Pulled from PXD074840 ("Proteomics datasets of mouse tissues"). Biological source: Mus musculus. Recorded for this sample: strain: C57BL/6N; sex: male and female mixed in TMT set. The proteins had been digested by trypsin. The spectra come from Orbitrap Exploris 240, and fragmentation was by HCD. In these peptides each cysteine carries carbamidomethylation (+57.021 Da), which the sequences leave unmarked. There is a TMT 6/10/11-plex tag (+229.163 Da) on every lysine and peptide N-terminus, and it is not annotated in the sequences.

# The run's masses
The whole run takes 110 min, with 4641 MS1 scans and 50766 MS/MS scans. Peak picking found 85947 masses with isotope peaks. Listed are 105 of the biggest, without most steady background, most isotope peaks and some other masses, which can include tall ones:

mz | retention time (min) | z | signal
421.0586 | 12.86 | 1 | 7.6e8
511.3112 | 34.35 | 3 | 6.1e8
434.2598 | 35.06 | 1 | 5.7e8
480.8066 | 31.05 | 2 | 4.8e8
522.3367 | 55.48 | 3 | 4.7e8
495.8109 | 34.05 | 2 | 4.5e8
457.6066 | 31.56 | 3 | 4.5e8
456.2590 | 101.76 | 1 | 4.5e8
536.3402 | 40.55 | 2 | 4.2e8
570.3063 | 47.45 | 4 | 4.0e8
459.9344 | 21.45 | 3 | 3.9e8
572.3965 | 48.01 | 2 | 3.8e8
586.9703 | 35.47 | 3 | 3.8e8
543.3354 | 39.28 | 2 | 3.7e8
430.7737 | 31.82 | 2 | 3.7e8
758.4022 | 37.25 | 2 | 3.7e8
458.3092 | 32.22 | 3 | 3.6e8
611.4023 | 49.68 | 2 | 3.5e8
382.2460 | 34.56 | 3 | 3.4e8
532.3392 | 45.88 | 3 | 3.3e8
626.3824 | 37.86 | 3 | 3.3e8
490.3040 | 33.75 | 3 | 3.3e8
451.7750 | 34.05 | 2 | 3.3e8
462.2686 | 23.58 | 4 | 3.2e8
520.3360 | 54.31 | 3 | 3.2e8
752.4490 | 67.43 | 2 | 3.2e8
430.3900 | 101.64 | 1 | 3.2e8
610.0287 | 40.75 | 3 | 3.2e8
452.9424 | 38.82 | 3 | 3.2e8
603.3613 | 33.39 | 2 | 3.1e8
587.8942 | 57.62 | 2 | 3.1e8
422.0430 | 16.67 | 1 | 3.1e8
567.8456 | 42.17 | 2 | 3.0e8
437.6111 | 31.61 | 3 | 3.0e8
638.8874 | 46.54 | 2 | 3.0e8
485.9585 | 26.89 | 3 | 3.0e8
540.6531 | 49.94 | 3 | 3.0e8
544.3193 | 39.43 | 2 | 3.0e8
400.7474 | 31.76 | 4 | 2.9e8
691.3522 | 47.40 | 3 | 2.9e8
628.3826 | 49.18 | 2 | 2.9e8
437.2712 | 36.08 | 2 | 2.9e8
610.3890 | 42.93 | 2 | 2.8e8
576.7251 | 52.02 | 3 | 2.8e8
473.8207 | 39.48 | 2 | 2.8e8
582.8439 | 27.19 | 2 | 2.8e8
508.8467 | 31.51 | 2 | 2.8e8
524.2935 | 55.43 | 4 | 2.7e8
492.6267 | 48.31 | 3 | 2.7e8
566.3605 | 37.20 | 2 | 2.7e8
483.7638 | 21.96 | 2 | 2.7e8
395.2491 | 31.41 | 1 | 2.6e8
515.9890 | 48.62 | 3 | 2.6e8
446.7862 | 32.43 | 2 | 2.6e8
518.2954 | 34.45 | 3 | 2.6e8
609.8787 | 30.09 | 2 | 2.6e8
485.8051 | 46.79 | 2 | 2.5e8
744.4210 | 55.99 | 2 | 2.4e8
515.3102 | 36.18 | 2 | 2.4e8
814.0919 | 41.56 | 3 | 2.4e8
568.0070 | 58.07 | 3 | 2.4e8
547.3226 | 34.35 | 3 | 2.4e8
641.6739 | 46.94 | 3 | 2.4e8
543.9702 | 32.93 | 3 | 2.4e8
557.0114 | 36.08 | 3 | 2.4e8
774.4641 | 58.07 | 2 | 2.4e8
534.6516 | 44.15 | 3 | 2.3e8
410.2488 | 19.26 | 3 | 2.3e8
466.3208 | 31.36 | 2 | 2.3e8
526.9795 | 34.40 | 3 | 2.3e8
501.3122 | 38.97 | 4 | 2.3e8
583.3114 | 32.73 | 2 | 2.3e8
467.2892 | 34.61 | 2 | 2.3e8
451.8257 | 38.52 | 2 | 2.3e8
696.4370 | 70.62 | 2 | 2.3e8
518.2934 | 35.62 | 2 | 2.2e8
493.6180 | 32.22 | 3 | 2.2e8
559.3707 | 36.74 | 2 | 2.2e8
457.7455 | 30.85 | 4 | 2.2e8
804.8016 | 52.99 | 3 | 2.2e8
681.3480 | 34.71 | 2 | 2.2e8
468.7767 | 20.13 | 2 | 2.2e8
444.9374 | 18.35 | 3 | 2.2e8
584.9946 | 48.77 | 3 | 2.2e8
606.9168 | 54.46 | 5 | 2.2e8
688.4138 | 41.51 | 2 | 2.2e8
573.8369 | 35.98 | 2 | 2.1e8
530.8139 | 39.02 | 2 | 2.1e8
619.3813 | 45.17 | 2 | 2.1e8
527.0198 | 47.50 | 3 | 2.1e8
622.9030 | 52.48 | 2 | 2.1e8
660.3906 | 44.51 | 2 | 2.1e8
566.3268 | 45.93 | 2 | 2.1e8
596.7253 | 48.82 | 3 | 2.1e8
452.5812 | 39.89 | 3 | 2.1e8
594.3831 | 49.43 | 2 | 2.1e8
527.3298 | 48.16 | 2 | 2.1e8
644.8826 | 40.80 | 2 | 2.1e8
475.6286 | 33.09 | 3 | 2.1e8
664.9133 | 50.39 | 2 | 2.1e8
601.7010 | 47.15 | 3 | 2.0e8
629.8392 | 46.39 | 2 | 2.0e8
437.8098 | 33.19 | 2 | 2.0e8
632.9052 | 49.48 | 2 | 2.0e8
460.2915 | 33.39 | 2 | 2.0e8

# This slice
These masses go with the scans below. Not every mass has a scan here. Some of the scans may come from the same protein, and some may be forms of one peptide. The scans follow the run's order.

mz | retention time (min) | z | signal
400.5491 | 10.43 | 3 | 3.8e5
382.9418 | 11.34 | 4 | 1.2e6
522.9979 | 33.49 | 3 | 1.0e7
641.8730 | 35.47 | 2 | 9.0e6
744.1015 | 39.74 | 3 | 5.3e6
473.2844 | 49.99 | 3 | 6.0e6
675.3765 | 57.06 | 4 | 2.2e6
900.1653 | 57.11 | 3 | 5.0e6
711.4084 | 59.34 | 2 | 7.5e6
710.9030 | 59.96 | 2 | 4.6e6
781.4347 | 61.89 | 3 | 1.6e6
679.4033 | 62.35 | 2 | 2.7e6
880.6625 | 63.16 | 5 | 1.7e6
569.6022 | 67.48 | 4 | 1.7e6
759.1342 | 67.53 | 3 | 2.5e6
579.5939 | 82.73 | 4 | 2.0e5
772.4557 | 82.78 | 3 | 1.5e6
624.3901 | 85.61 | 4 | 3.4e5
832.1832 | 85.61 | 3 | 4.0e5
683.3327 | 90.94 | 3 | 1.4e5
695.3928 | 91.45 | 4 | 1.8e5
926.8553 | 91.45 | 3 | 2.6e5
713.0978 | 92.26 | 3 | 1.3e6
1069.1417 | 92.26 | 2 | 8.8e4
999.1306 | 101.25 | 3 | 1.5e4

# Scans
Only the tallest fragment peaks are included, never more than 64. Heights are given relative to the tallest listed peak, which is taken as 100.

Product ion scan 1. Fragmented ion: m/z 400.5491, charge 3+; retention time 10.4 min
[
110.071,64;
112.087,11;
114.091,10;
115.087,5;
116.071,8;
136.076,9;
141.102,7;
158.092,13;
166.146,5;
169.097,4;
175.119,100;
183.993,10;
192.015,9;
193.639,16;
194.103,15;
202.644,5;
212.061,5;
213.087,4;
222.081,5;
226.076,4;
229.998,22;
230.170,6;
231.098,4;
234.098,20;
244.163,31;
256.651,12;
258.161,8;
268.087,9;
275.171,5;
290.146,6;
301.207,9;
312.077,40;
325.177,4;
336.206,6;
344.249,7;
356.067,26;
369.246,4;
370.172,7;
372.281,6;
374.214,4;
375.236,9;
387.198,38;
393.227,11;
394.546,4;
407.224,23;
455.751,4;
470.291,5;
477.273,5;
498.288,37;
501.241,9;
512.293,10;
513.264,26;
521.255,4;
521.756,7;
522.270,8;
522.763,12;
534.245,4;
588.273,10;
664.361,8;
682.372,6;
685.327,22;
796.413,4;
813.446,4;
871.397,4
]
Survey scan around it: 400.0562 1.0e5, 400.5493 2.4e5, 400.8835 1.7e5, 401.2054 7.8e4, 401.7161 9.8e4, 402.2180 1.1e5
Ion assignments:
175.119	y1
290.146	y2
387.198	y3
194.103	y3++
501.241	y4
588.273	y5
685.327	y6
193.639	b1++
258.161	b2++
813.446	b5
407.224	b5++
455.751	b6++
513.264	b7++
158.092	y1-NH3
370.172	y3-NH3
498.288	b2-NH3
682.372	b4-NH3
796.413	b5-NH3
394.546	precursor-H2O+++
213.087	int PD
112.087	immonium R-NH3
230.170	cleaved tag
Shortlist:
1. REPSNPDR: 99%
From: Eukaryotic translation initiation factor 4B (Eif4b, Q8BGD9)

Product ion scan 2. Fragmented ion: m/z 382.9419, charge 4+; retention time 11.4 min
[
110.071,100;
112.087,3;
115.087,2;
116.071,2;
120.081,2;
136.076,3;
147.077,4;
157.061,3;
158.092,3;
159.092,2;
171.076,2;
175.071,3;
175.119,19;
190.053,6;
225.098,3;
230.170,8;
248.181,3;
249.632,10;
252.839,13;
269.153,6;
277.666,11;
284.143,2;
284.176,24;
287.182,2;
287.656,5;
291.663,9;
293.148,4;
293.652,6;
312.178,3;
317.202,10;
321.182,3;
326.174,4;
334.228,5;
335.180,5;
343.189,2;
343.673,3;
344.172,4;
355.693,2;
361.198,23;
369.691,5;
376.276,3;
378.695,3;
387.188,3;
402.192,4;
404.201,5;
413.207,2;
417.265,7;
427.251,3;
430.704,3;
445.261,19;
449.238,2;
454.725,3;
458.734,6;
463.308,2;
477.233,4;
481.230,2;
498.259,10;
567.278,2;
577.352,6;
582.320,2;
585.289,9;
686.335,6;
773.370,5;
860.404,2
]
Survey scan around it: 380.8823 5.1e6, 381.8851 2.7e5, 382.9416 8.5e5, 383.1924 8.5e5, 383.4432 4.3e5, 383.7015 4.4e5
Ion assignments:
175.119	y1
361.198	y2
498.259	y3
249.632	y3++
585.289	y4
293.148	y4++
686.335	y5
343.673	y5++
773.370	y6
387.188	y6++
860.404	y7
430.704	y7++
317.202	b1
445.261	b2
582.320	b3
291.663	b3++
335.180	b4++
378.695	b5++
158.092	y1-NH3
343.189	y2-H2O
344.172	y2-NH3
481.230	y3-NH3
567.278	y4-H2O
284.143	y4-H2O++
427.251	b2-H2O
326.174	b4-H2O++
369.691	b5-H2O++
413.207	b6-H2O++
417.265	a2
147.077	int SS-CO
157.061	int SS-H2O
175.071	int SS
225.098	int HS
110.071	immonium H
112.087	immonium R-NH3
159.092	immonium W
230.170	cleaved tag
Shortlist:
1. SQHSSSTSHWR: 99%
From: Endoplasmic reticulum aminopeptidase 1 (Erap1, Q9EQH2)

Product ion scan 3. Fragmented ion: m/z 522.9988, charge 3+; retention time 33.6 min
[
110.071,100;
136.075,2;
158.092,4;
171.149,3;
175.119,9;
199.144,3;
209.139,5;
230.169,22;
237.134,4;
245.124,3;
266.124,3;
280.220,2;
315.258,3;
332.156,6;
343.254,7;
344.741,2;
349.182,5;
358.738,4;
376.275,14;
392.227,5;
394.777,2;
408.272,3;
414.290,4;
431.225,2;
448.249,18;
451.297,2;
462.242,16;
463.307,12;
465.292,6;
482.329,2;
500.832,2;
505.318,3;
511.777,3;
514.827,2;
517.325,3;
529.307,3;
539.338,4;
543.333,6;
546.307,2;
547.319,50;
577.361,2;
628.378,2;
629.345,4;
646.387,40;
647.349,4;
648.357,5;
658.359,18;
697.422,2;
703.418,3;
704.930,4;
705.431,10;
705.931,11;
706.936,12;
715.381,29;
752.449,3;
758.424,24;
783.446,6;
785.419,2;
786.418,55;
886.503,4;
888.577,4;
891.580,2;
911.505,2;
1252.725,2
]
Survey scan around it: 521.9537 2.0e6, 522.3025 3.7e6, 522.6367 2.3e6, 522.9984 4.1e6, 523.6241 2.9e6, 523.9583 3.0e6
Ion assignments:
376.275	y1
539.338	y2
752.449	y4
358.738	b2++
408.272	b3++
465.292	b4++
514.827	b5++
517.325	precursor-NH3+++
136.075	immonium Y
230.169	cleaved tag
Shortlist:
1. KEVNVYK: 90%
From: PDZ domain-containing protein GIPC2 (Gipc2, Q9Z2H7)
Probable co-eluting peptide: LAEDGAHVVVSSR (3+, m/z 523.62): y1 175.119, y3 349.182, b2 414.290, y4 448.249, b3 543.333, y5 547.319, y6 646.387, b4 658.359, b5 715.381, y7 783.446, b6 786.418, y9 911.505

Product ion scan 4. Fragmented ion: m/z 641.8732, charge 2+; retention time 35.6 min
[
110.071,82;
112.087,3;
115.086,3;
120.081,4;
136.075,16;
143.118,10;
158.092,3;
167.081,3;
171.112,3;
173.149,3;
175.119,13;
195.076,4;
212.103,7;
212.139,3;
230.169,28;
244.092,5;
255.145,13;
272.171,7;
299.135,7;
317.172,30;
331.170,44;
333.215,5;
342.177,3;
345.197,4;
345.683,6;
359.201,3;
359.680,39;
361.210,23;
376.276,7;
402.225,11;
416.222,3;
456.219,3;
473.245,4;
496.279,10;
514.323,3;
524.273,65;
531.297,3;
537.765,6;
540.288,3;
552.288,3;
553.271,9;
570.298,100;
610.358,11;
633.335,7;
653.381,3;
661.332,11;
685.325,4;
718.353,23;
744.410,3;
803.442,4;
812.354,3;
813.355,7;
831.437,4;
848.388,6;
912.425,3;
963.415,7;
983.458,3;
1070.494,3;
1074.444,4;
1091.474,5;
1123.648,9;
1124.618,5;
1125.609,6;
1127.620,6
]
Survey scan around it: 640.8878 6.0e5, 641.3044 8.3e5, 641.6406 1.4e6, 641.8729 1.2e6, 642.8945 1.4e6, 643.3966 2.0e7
Ion assignments:
376.276	y1
653.381	y3
345.197	b1
531.297	b3
744.410	b5
136.075	immonium Y
230.169	cleaved tag
Shortlist:
1. DVSVNYK: 90%
From: Sulfide:quinone oxidoreductase, mitochondrial (Sqor, Q9R112)

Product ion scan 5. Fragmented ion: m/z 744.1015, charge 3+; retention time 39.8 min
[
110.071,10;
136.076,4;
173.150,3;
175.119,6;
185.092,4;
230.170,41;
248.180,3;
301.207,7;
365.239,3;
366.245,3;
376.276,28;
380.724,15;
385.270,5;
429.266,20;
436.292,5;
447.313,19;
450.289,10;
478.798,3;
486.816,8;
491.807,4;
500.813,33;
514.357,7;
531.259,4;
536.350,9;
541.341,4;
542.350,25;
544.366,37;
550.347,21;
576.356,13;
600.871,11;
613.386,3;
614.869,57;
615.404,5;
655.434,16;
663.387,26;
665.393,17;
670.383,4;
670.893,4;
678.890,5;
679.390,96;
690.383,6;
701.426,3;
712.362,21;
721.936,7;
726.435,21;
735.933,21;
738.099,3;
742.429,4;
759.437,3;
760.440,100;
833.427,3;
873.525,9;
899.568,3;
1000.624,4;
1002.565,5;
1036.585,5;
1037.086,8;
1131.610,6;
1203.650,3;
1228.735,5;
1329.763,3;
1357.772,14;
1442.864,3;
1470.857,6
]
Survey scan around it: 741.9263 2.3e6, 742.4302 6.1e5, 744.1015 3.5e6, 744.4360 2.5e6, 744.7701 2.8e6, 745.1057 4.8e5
Ion assignments:
376.276	y1
447.313	y2
576.356	y3
663.387	y4
760.440	y5
380.724	y5++
873.525	y6
1002.565	y7
1131.610	y8
366.245	b3++
899.568	b5
450.289	b5++
1000.624	b6
500.813	b6++
550.347	b7++
1228.735	b8
614.869	b8++
1357.772	b9
679.390	b9++
1470.857	b10
735.933	b10++
742.429	y5-H2O
491.807	b6-H2O++
541.341	b7-H2O++
670.383	b9-H2O++
1442.864	a10
738.099	precursor-H2O+++
185.092	int PS
230.170	cleaved tag
Shortlist:
1. SKGPATVEELPSEAK: 99%
From: PDZ domain-containing protein GIPC2 (Gipc2, Q9Z2H7)

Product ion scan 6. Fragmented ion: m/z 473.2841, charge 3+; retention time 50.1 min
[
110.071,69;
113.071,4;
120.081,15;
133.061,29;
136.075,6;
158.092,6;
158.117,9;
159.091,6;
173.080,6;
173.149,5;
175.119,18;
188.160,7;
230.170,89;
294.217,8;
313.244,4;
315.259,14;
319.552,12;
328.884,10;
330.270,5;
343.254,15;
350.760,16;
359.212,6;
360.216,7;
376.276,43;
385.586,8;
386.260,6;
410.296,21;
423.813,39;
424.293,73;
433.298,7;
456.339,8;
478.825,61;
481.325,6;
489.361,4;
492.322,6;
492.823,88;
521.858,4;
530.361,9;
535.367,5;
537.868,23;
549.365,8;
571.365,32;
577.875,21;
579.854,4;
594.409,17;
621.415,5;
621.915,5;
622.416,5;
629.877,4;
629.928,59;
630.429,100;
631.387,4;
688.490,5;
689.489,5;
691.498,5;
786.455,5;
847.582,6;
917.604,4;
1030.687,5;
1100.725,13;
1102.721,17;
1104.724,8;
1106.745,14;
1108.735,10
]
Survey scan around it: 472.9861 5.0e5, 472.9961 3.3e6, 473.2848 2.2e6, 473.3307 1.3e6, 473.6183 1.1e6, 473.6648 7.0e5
Ion assignments:
133.061	y1
294.217	b1++
350.760	b2++
847.582	b3
424.293	b3++
492.823	b4++
549.365	b5++
577.875	b6++
110.071	immonium H
120.081	immonium F
230.170	cleaved tag
Shortlist:
1. KLFHLGMN: 99%
From: Sulfide:quinone oxidoreductase, mitochondrial (Sqor, Q9R112)

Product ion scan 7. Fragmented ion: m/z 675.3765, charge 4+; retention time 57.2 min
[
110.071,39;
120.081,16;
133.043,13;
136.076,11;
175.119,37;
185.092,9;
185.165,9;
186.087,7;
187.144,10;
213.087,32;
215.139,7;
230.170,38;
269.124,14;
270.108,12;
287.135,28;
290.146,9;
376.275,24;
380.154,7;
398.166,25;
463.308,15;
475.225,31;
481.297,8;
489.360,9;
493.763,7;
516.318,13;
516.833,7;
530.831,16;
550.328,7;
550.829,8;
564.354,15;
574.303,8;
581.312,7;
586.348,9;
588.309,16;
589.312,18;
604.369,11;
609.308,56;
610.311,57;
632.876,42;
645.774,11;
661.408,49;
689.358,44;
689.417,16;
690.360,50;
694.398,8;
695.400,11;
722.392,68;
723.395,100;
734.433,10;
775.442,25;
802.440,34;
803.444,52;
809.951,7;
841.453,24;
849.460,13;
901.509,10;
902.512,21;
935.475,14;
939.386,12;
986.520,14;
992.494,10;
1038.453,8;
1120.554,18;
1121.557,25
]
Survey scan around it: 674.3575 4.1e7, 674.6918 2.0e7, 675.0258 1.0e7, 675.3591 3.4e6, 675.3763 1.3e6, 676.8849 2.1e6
Ion assignments:
376.275	y1
463.308	y2
564.354	y3
661.408	y4
481.297	b4++
530.831	b5++
604.369	b6++
632.876	b7++
689.417	b8++
775.442	b10++
120.081	immonium F
133.043	immonium C(cam)
136.076	immonium Y
230.170	cleaved tag
Shortlist:
1. KYPNVFGIGDCTNLPTSK: 99%
From: Sulfide:quinone oxidoreductase, mitochondrial (Sqor, Q9R112)
Probable co-eluting peptide: SCGSSCAVHDLIFWR (3+, m/z 675.33): y1 175.119, y5 734.433, y6 849.460, b7 939.386, y7 986.520, b8 1038.453

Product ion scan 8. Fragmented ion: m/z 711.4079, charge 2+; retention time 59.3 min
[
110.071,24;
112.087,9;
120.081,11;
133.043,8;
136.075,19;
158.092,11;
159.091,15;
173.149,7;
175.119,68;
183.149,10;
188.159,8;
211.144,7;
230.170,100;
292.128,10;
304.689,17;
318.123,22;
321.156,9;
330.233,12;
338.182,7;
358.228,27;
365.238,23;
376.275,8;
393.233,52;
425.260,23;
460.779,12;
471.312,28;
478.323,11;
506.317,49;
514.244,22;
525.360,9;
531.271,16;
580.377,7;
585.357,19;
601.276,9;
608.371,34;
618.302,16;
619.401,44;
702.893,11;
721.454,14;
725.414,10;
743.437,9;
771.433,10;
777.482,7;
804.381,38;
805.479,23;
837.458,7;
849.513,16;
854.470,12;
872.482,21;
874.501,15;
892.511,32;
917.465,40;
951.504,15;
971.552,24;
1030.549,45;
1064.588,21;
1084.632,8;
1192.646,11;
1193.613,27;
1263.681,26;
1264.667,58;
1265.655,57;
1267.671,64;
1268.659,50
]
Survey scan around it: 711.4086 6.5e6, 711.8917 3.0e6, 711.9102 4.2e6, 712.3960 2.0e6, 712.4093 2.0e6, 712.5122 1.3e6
Ion assignments:
175.119	y1
338.182	y2
837.458	y6
951.504	y7
1064.588	y8
358.228	b1
471.312	b2
585.357	b3
771.433	b4
872.482	b5
971.552	b6
1084.632	b7
158.092	y1-NH3
321.156	y2-NH3
854.470	b5-H2O
330.233	a1
743.437	a4
702.893	precursor-NH3++
112.087	immonium R-NH3
136.075	immonium Y
159.091	immonium W
230.170	cleaved tag
Shortlist:
1. QINWTVLYR: 99%
From: Large ribosomal subunit protein eL24 (Rpl24, Q8BP67)
Probable co-eluting peptide: YIIWSPVCR (2+, m/z 711.89): b2 506.317, y4 531.271, y5 618.302, b3 619.401, y6 804.381, b4 805.479, b5 892.511, y7 917.465, y8 1030.549

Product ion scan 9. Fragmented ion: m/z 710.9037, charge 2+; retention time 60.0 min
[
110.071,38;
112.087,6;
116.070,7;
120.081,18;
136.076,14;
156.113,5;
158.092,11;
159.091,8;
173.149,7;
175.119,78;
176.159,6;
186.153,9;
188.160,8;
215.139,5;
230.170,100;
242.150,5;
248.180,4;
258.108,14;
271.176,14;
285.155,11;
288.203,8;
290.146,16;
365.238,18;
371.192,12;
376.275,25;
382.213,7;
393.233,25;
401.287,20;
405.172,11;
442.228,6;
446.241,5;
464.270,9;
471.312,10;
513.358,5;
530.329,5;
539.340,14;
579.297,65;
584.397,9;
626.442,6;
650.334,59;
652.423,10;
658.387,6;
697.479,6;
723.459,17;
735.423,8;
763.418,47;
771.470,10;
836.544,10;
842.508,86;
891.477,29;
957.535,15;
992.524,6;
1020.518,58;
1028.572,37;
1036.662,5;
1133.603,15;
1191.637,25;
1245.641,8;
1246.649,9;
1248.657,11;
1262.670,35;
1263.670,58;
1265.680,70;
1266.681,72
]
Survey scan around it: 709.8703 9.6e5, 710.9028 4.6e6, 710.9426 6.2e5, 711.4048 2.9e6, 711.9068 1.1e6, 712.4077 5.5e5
Ion assignments:
175.119	y1
288.203	y2
401.287	y3
530.329	y4
658.387	y5
771.470	y6
842.508	y7
957.535	y8
1028.572	y9
393.233	b1
464.270	b2
579.297	b3
650.334	b4
763.418	b5
891.477	b6
1020.518	b7
1133.603	b8
158.092	y1-NH3
271.176	y2-NH3
365.238	a1
735.423	a5
992.524	a7
242.150	int LQ
258.108	int QE
371.192	int LQE
442.228	int ALQE
112.087	immonium R-NH3
136.076	immonium Y
230.170	cleaved tag
Shortlist:
1. YADALQEIIR: 99%
From: Sulfide:quinone oxidoreductase, mitochondrial (Sqor, Q9R112)

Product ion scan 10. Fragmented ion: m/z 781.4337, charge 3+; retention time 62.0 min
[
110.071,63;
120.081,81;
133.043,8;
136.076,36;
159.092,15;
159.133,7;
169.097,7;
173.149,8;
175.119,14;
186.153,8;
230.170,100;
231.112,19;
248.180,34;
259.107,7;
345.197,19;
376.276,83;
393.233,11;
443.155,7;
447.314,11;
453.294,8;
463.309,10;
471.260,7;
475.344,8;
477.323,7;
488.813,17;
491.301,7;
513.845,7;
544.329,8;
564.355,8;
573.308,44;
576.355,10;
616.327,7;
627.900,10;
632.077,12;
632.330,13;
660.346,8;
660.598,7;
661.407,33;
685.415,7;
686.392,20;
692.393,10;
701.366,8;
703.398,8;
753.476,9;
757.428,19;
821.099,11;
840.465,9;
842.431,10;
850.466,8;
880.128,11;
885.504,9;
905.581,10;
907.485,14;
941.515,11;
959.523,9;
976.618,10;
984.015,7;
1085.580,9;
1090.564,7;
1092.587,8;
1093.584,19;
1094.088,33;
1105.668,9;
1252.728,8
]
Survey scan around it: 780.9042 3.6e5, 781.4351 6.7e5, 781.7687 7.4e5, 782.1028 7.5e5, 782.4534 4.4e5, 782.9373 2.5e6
Ion assignments:
376.276	y1
491.301	y2
905.581	y4
453.294	y4++
976.618	y5
488.813	y5++
1105.668	y6
1252.728	y7
692.393	y8++
885.504	y12++
345.197	b1
573.308	b3
686.392	b4
757.428	b5
959.523	b7
1090.564	b8
984.015	b14++
544.329	y6-H2O++
840.465	b6-H2O
941.515	b7-H2O
120.081	immonium F
230.170	cleaved tag
Shortlist:
1. DIDLATTMFEAGKDK: 99%
From: PDZ domain-containing protein GIPC2 (Gipc2, Q9Z2H7)

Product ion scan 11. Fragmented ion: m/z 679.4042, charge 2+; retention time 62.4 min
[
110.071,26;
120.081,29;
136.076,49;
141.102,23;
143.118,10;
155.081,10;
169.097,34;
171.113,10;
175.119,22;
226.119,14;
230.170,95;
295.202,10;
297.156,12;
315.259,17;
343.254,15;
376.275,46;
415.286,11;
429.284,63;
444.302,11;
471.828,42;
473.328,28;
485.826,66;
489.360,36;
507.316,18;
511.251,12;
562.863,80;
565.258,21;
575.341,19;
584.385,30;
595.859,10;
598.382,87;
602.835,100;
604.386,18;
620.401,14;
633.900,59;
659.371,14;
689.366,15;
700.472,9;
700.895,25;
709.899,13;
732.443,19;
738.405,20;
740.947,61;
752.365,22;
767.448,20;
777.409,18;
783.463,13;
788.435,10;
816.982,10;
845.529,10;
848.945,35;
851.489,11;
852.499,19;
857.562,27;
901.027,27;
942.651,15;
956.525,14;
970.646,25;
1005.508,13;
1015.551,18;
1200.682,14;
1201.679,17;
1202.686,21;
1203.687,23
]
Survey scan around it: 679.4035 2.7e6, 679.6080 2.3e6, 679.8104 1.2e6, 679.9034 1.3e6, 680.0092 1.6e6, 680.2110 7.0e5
Ion assignments:
376.275	y1
507.316	y2
620.401	y3
783.463	y4
1015.551	y6
343.254	b1
444.302	b2
575.341	b3
738.405	b4
851.489	b5
315.259	a1
136.076	immonium Y
230.170	cleaved tag
Shortlist:
1. ITMYLMK: 90%
From: Sulfide:quinone oxidoreductase, mitochondrial (Sqor, Q9R112)

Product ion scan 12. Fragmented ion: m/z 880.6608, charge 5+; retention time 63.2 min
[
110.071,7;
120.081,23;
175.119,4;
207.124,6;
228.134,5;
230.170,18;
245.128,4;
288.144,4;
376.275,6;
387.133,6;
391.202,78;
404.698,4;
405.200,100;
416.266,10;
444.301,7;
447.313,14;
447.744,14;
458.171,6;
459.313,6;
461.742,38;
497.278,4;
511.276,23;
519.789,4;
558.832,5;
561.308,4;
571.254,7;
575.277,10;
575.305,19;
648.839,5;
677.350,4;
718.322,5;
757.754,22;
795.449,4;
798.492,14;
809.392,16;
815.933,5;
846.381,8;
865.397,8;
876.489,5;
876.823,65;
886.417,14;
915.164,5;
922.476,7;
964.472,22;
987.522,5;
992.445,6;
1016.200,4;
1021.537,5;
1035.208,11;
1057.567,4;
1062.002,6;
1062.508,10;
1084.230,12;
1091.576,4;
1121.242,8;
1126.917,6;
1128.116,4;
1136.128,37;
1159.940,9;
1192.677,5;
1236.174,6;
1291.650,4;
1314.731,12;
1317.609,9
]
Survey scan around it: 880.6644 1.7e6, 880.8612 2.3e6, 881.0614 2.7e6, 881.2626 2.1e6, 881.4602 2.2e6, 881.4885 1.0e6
Ion assignments:
376.275	y1
447.313	y2
416.266	y5++
558.832	y8++
815.933	y12++
1136.128	y15++
757.754	y15+++
1192.677	y16++
795.449	y16+++
1314.731	y18++
876.823	y18+++
915.164	y19+++
1016.200	y22+++
1035.208	y23+++
1084.230	y24+++
1126.917	y25+++
1159.940	y26+++
575.277	b3
809.392	b5
405.200	b5++
922.476	b6
461.742	b6++
1021.537	b7
511.276	b7++
575.305	b8++
648.839	b9++
677.350	b10++
886.417	b14++
228.134	int VQ
245.128	int PF
110.071	immonium H
120.081	immonium F
230.170	cleaved tag
Shortlist:
1. ANCPHIVQFGSTDDPFLPWKEQQEVADRLDAK: 99%
From: Serine hydrolase RBBP9 (Rbbp9, O88851)

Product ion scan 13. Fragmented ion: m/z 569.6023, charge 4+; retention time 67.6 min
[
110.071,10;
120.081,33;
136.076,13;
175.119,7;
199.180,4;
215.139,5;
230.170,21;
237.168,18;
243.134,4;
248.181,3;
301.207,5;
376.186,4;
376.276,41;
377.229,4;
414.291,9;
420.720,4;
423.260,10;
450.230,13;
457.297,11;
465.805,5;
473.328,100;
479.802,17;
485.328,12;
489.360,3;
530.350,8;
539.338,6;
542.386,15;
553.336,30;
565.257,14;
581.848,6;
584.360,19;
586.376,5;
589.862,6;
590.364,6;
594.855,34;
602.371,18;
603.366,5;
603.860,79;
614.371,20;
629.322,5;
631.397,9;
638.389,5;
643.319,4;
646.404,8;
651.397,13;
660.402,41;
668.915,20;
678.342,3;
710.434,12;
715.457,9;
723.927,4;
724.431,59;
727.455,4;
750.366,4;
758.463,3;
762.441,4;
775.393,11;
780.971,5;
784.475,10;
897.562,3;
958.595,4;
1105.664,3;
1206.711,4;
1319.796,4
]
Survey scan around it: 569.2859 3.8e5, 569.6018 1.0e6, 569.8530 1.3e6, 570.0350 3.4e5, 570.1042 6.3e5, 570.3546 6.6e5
Ion assignments:
376.276	y1
473.328	y2
237.168	y2++
602.371	y3
715.457	y4
423.260	b3++
958.595	b4
479.802	b4++
1105.664	b5
553.336	b5++
1206.711	b6
603.860	b6++
1319.796	b7
660.402	b7++
724.431	b8++
780.971	b9++
584.360	y3-H2O
594.855	b6-H2O++
651.397	b7-H2O++
215.139	int TL
243.134	int EL
120.081	immonium F
230.170	cleaved tag
Shortlist:
1. KEELFTLQLIEPK: 99%
From: PDZ domain-containing protein GIPC2 (Gipc2, Q9Z2H7)

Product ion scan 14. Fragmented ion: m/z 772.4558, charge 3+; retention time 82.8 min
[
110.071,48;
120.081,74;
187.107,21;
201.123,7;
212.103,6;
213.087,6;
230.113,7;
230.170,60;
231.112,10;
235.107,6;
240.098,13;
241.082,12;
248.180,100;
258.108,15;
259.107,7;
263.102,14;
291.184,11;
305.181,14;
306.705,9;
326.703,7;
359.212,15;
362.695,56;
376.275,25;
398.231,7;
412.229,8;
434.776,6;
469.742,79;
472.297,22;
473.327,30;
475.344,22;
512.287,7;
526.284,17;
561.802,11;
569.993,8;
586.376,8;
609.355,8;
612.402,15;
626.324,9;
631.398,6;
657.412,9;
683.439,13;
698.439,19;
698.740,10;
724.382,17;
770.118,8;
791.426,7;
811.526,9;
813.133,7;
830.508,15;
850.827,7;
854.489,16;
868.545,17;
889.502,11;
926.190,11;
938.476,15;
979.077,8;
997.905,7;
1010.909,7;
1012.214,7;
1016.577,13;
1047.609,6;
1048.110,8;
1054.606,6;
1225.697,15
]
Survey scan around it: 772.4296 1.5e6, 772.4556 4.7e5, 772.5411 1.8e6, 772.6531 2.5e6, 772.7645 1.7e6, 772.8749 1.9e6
Ion assignments:
376.275	y1
475.344	y2
612.402	y3
306.705	y3++
683.439	y4
830.508	y5
472.297	y6++
698.439	b5
811.526	b6
868.545	b7
1225.697	b10
110.071	immonium H
120.081	immonium F
230.170	cleaved tag
Shortlist:
1. LLGGQLGLEDFIFAHVK: 98%
From: PDZ domain-containing protein GIPC2 (Gipc2, Q9Z2H7) (or a close relative)

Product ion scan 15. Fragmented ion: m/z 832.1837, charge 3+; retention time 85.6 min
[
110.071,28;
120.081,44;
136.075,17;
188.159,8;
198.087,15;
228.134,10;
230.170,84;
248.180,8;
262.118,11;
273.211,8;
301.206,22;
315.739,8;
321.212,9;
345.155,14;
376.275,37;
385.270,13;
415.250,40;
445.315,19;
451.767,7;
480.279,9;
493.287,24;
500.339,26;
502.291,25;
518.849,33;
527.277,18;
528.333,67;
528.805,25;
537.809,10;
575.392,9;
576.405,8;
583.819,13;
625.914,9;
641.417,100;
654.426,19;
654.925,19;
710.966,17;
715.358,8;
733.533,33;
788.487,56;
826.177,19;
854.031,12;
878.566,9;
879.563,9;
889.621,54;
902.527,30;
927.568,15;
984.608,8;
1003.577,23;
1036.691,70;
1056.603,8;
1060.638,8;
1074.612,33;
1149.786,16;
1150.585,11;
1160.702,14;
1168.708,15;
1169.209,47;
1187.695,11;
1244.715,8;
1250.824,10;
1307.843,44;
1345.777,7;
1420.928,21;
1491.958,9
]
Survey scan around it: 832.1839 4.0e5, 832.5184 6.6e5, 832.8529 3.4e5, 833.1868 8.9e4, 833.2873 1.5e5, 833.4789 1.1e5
Ion assignments:
376.275	y1
733.533	y2
889.621	y4
445.315	y4++
1036.691	y5
518.849	y5++
575.392	y6++
1250.824	y7
625.914	y7++
1307.843	y8
654.426	y8++
1420.928	y9
710.966	y9++
1491.958	y10
854.031	y12++
927.568	y13++
301.206	b1
415.250	b2
528.333	b3
641.417	b4
788.487	b5
902.527	b6
1003.577	b7
1074.612	b8
1187.695	b9
1244.715	b10
1345.777	b11
1056.603	b8-H2O
273.211	a1
500.339	a3
826.177	precursor-H2O+++
228.134	int NI
262.118	int FN
120.081	immonium F
230.170	cleaved tag
654.925	y8++ 13C
Shortlist:
1. ANIIFNTALGTIFGVKK: 99%
From: Sulfide:quinone oxidoreductase, mitochondrial (Sqor, Q9R112)

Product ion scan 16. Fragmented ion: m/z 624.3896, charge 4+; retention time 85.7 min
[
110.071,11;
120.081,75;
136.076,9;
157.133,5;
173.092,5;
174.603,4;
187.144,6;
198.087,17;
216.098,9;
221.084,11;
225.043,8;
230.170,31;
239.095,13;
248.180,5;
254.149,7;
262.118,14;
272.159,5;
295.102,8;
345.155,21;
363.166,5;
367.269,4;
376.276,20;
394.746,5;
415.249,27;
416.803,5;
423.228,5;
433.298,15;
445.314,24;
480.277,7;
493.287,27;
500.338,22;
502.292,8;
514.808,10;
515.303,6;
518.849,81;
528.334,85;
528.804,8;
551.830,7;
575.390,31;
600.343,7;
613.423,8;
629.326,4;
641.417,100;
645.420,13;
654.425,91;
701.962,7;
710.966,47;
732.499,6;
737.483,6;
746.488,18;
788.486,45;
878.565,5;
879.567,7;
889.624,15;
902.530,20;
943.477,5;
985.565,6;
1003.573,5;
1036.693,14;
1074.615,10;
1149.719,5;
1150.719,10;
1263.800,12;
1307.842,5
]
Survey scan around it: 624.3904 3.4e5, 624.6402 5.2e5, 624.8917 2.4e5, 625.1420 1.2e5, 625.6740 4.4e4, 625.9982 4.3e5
Same neutral mass as scan 15, at another charge and at about the same time. Shared peaks include that scan's y4, y4++, y5, y5++, y6++, y8, y8++ and y9++.
Ion assignments:
376.276	y1
367.269	y2++
416.803	y3++
889.624	y4
445.314	y4++
1036.693	y5
518.849	y5++
575.390	y6++
1307.842	y8
654.425	y8++
710.966	y9++
746.488	y10++
415.249	b2
528.334	b3
641.417	b4
788.486	b5
902.530	b6
1003.573	b7
1074.615	b8
645.420	y8-H2O++
701.962	y9-H2O++
737.483	y10-H2O++
985.565	b7-H2O
500.338	a3
613.423	a4
173.092	int TA
198.087	int NT-H2O
216.098	int NT
254.149	int LGT-H2O
262.118	int FN
272.159	int LGT
345.155	int FNT-H2O
363.166	int FNT
120.081	immonium F
230.170	cleaved tag
Shortlist:
1. ANIIFNTALGTIFGVKK: 99%
From: Sulfide:quinone oxidoreductase, mitochondrial (Sqor, Q9R112)

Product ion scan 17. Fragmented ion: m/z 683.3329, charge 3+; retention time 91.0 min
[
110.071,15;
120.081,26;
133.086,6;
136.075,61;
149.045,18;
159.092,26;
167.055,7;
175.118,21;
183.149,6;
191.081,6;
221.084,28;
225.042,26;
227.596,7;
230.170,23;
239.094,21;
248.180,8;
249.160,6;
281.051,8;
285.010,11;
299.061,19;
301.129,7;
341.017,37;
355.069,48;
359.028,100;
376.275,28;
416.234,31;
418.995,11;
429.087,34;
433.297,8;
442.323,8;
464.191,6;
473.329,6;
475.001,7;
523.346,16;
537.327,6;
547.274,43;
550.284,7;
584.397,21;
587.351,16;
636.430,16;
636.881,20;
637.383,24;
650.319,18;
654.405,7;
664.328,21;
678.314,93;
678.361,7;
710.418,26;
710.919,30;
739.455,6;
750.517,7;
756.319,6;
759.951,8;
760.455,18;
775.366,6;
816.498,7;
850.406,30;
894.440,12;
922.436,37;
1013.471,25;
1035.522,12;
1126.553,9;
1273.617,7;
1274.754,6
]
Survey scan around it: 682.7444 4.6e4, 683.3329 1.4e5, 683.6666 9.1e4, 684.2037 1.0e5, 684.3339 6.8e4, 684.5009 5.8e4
Ion assignments:
175.118	y1
550.284	y4
664.328	y5
850.406	y6
1013.471	y7
1126.553	y8
1273.617	y9
416.234	b2
547.274	b3
678.314	b4
775.366	b5
922.436	b6
1035.522	b7
650.319	a4
894.440	a6
464.191	int YWN
120.081	immonium F
136.075	immonium Y
159.092	immonium W
230.170	cleaved tag
Shortlist:
1. ADMMPFLYWNMMLR: 99%
From: Sulfide:quinone oxidoreductase, mitochondrial (Sqor, Q9R112)

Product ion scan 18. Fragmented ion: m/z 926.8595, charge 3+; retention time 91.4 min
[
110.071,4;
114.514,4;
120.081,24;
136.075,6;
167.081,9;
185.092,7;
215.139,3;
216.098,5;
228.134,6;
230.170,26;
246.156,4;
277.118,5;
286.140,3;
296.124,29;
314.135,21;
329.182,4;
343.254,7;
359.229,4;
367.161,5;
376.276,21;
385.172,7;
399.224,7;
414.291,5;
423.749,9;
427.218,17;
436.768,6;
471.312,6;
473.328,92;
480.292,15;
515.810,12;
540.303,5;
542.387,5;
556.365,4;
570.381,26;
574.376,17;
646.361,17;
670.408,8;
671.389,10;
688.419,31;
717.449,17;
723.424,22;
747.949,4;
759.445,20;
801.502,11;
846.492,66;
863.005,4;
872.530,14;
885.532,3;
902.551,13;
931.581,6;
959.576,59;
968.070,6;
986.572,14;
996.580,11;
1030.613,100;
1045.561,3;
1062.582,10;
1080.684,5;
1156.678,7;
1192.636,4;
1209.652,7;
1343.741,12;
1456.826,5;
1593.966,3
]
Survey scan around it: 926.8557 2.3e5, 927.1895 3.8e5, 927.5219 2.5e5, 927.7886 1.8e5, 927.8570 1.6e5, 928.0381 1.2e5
Ion assignments:
376.276	y1
473.328	y2
574.376	y3
688.419	y4
801.502	y5
902.551	y6
1062.582	y7
1209.652	y8
343.254	b1
414.291	b2
471.312	b3
570.381	b4
717.449	b5
846.492	b6
959.576	b7
1030.613	b8
1343.741	b11
1456.826	b12
556.365	y3-H2O
670.408	y4-H2O
671.389	y4-NH3
885.532	y6-NH3
1045.561	y7-NH3
542.387	a4
931.581	a7
167.081	int PS-H2O
185.092	int PS
215.139	int TL
216.098	int NT
228.134	int LN
277.118	int FE
296.124	int PSE-H2O
314.135	int PSE
329.182	int TLN
385.172	int APSE
427.218	int PSEI
540.303	int PSEIL
120.081	immonium F
230.170	cleaved tag
Shortlist:
1. IAGVFEIAPSEILFCTLNTPK: 99%
From: PDZ domain-containing protein GIPC2 (Gipc2, Q9Z2H7)

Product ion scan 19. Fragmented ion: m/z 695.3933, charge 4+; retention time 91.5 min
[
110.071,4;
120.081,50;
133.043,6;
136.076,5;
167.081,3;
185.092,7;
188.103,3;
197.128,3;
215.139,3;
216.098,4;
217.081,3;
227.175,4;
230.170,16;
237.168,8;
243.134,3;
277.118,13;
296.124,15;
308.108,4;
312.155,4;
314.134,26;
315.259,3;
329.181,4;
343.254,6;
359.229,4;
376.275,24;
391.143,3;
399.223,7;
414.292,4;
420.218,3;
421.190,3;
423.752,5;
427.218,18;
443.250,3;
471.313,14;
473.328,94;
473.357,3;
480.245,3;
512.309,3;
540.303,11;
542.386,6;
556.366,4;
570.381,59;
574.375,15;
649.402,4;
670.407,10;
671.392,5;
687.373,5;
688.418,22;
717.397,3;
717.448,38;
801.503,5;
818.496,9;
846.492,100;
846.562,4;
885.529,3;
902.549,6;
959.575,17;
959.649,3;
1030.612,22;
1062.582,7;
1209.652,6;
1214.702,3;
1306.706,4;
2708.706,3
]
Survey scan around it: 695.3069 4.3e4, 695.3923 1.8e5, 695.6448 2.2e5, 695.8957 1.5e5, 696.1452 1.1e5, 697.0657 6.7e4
The same neutral mass as scan 18, in a different charge state and at about the same time. Shared peaks include scan 18's y1, y2, y3, y4, y5, y6, y7 and y8.
Ion assignments:
376.275	y1
473.328	y2
237.168	y2++
574.375	y3
688.418	y4
801.503	y5
902.549	y6
1062.582	y7
1209.652	y8
343.254	b1
414.292	b2
471.313	b3
570.381	b4
717.448	b5
846.492	b6
959.575	b7
1030.612	b8
1214.702	b10
556.366	y3-H2O
670.407	y4-H2O
671.392	y4-NH3
885.529	y6-NH3
315.259	a1
542.386	a4
818.496	a6
167.081	int PS-H2O
185.092	int PS
188.103	int NT-CO
197.128	int TL-H2O
215.139	int TL
216.098	int NT
217.081	int SE
227.175	int IL
243.134	int EI
277.118	int FE
296.124	int PSE-H2O
308.108	int FC
314.134	int PSE
329.181	int TLN
421.190	int LFC
427.218	int PSEI
443.250	int SEIL
540.303	int PSEIL
687.373	int PSEILF
120.081	immonium F
133.043	immonium C(cam)
230.170	cleaved tag
Shortlist:
1. IAGVFEIAPSEILFCTLNTPK: 99%
From: PDZ domain-containing protein GIPC2 (Gipc2, Q9Z2H7)

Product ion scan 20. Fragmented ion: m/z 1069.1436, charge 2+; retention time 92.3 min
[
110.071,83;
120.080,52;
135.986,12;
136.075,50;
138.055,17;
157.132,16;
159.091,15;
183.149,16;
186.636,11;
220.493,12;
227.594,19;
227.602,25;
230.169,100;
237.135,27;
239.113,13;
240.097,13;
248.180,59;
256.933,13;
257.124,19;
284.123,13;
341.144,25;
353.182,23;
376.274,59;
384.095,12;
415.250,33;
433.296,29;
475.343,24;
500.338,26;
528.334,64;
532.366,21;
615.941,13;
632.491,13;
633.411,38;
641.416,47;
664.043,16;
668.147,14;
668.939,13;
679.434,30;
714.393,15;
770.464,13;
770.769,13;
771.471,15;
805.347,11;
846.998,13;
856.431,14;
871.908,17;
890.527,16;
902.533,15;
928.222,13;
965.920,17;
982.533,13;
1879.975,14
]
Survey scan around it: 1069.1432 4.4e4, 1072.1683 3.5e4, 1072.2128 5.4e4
Relative to scan 15, this peptide measures about 357.26 Da lighter. Shared peaks include that scan's b2, b3, b4, b6 and y1. Moved by the same mass: that scan's y4 to 532.366 (y3 here), y5 to 679.434 (y4 here).
Ion assignments:
376.274	y1
475.343	y2
532.366	y3
679.434	y4
415.250	b2
528.334	b3
641.416	b4
902.533	b6
500.338	a3
120.080	immonium F
230.169	cleaved tag
Shortlist:
1. ANIIFNTALGTIFGVK: 99%
From: Sulfide:quinone oxidoreductase, mitochondrial (Sqor, Q9R112)

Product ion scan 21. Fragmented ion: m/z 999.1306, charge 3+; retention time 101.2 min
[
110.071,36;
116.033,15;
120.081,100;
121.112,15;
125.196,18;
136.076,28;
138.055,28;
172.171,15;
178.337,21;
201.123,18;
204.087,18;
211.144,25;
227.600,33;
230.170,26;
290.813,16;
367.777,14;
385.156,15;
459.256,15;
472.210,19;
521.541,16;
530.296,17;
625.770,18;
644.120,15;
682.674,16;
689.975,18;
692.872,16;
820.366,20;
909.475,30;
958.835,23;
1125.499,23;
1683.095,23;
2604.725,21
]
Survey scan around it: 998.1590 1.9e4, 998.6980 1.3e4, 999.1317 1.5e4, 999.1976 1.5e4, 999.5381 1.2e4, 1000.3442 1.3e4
Ion assignments: no ion series assigned
Shortlist: no peptide assigned

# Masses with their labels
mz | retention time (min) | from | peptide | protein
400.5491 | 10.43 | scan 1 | REPSNPDR | Eif4b
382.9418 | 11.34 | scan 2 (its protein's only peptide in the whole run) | SQHSSSTSHWR | Erap1 (rests on one peptide)
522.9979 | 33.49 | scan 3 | KEVNVYK | Gipc2
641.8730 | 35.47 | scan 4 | DVSVNYK | Sqor
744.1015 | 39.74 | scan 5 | SKGPATVEELPSEAK | Gipc2
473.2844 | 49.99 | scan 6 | KLFHLGMN | Sqor
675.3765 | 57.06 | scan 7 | KYPNVFGIGDCTNLPTSK | Sqor
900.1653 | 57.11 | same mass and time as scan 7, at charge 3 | KYPNVFGIGDCTNLPTSK | Sqor
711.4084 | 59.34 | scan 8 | QINWTVLYR | Rpl24
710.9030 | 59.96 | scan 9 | YADALQEIIR | Sqor
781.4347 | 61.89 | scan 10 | DIDLATTMFEAGKDK | Gipc2
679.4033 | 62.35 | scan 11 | ITMYLMK | Sqor
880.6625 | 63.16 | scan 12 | ANCPHIVQFGSTDDPFLPWKEQQEVADRLDAK | Rbbp9
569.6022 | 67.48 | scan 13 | KEELFTLQLIEPK | Gipc2
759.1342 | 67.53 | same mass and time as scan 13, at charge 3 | KEELFTLQLIEPK | Gipc2
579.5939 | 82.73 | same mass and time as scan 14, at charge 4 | LLGGQLGLEDFIFAHVK | Gipc2 (or a close relative)
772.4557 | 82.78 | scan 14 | LLGGQLGLEDFIFAHVK | Gipc2 (or a close relative)
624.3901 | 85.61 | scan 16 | ANIIFNTALGTIFGVKK | Sqor
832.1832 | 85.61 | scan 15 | ANIIFNTALGTIFGVKK | Sqor
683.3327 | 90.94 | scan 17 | ADMMPFLYWNMMLR | Sqor
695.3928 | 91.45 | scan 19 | IAGVFEIAPSEILFCTLNTPK | Gipc2
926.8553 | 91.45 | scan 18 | IAGVFEIAPSEILFCTLNTPK | Gipc2
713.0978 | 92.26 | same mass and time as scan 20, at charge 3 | ANIIFNTALGTIFGVK | Sqor
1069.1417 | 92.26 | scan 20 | ANIIFNTALGTIFGVK | Sqor
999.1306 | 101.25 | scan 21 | not assigned | -

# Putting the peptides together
- Scans 3, 5, 10, 13, 14, 18 and 19: 6 peptides of PDZ domain-containing protein GIPC2 (Gipc2, Q9Z2H7). These scans cover residues 70-90, 96-112, 116-122, 187-199, 229-243 and 262-276 of its 314 residues. 1 of the peptides could also come from a close relative.
- Scans 4, 6, 7, 9, 11, 15, 16, 17 and 20: 8 peptides of Sulfide:quinone oxidoreductase, mitochondrial (Sqor, Q9R112). These scans cover residues 225-251, 254-260, 327-344, 412-432 and 443-450 of its 450 residues.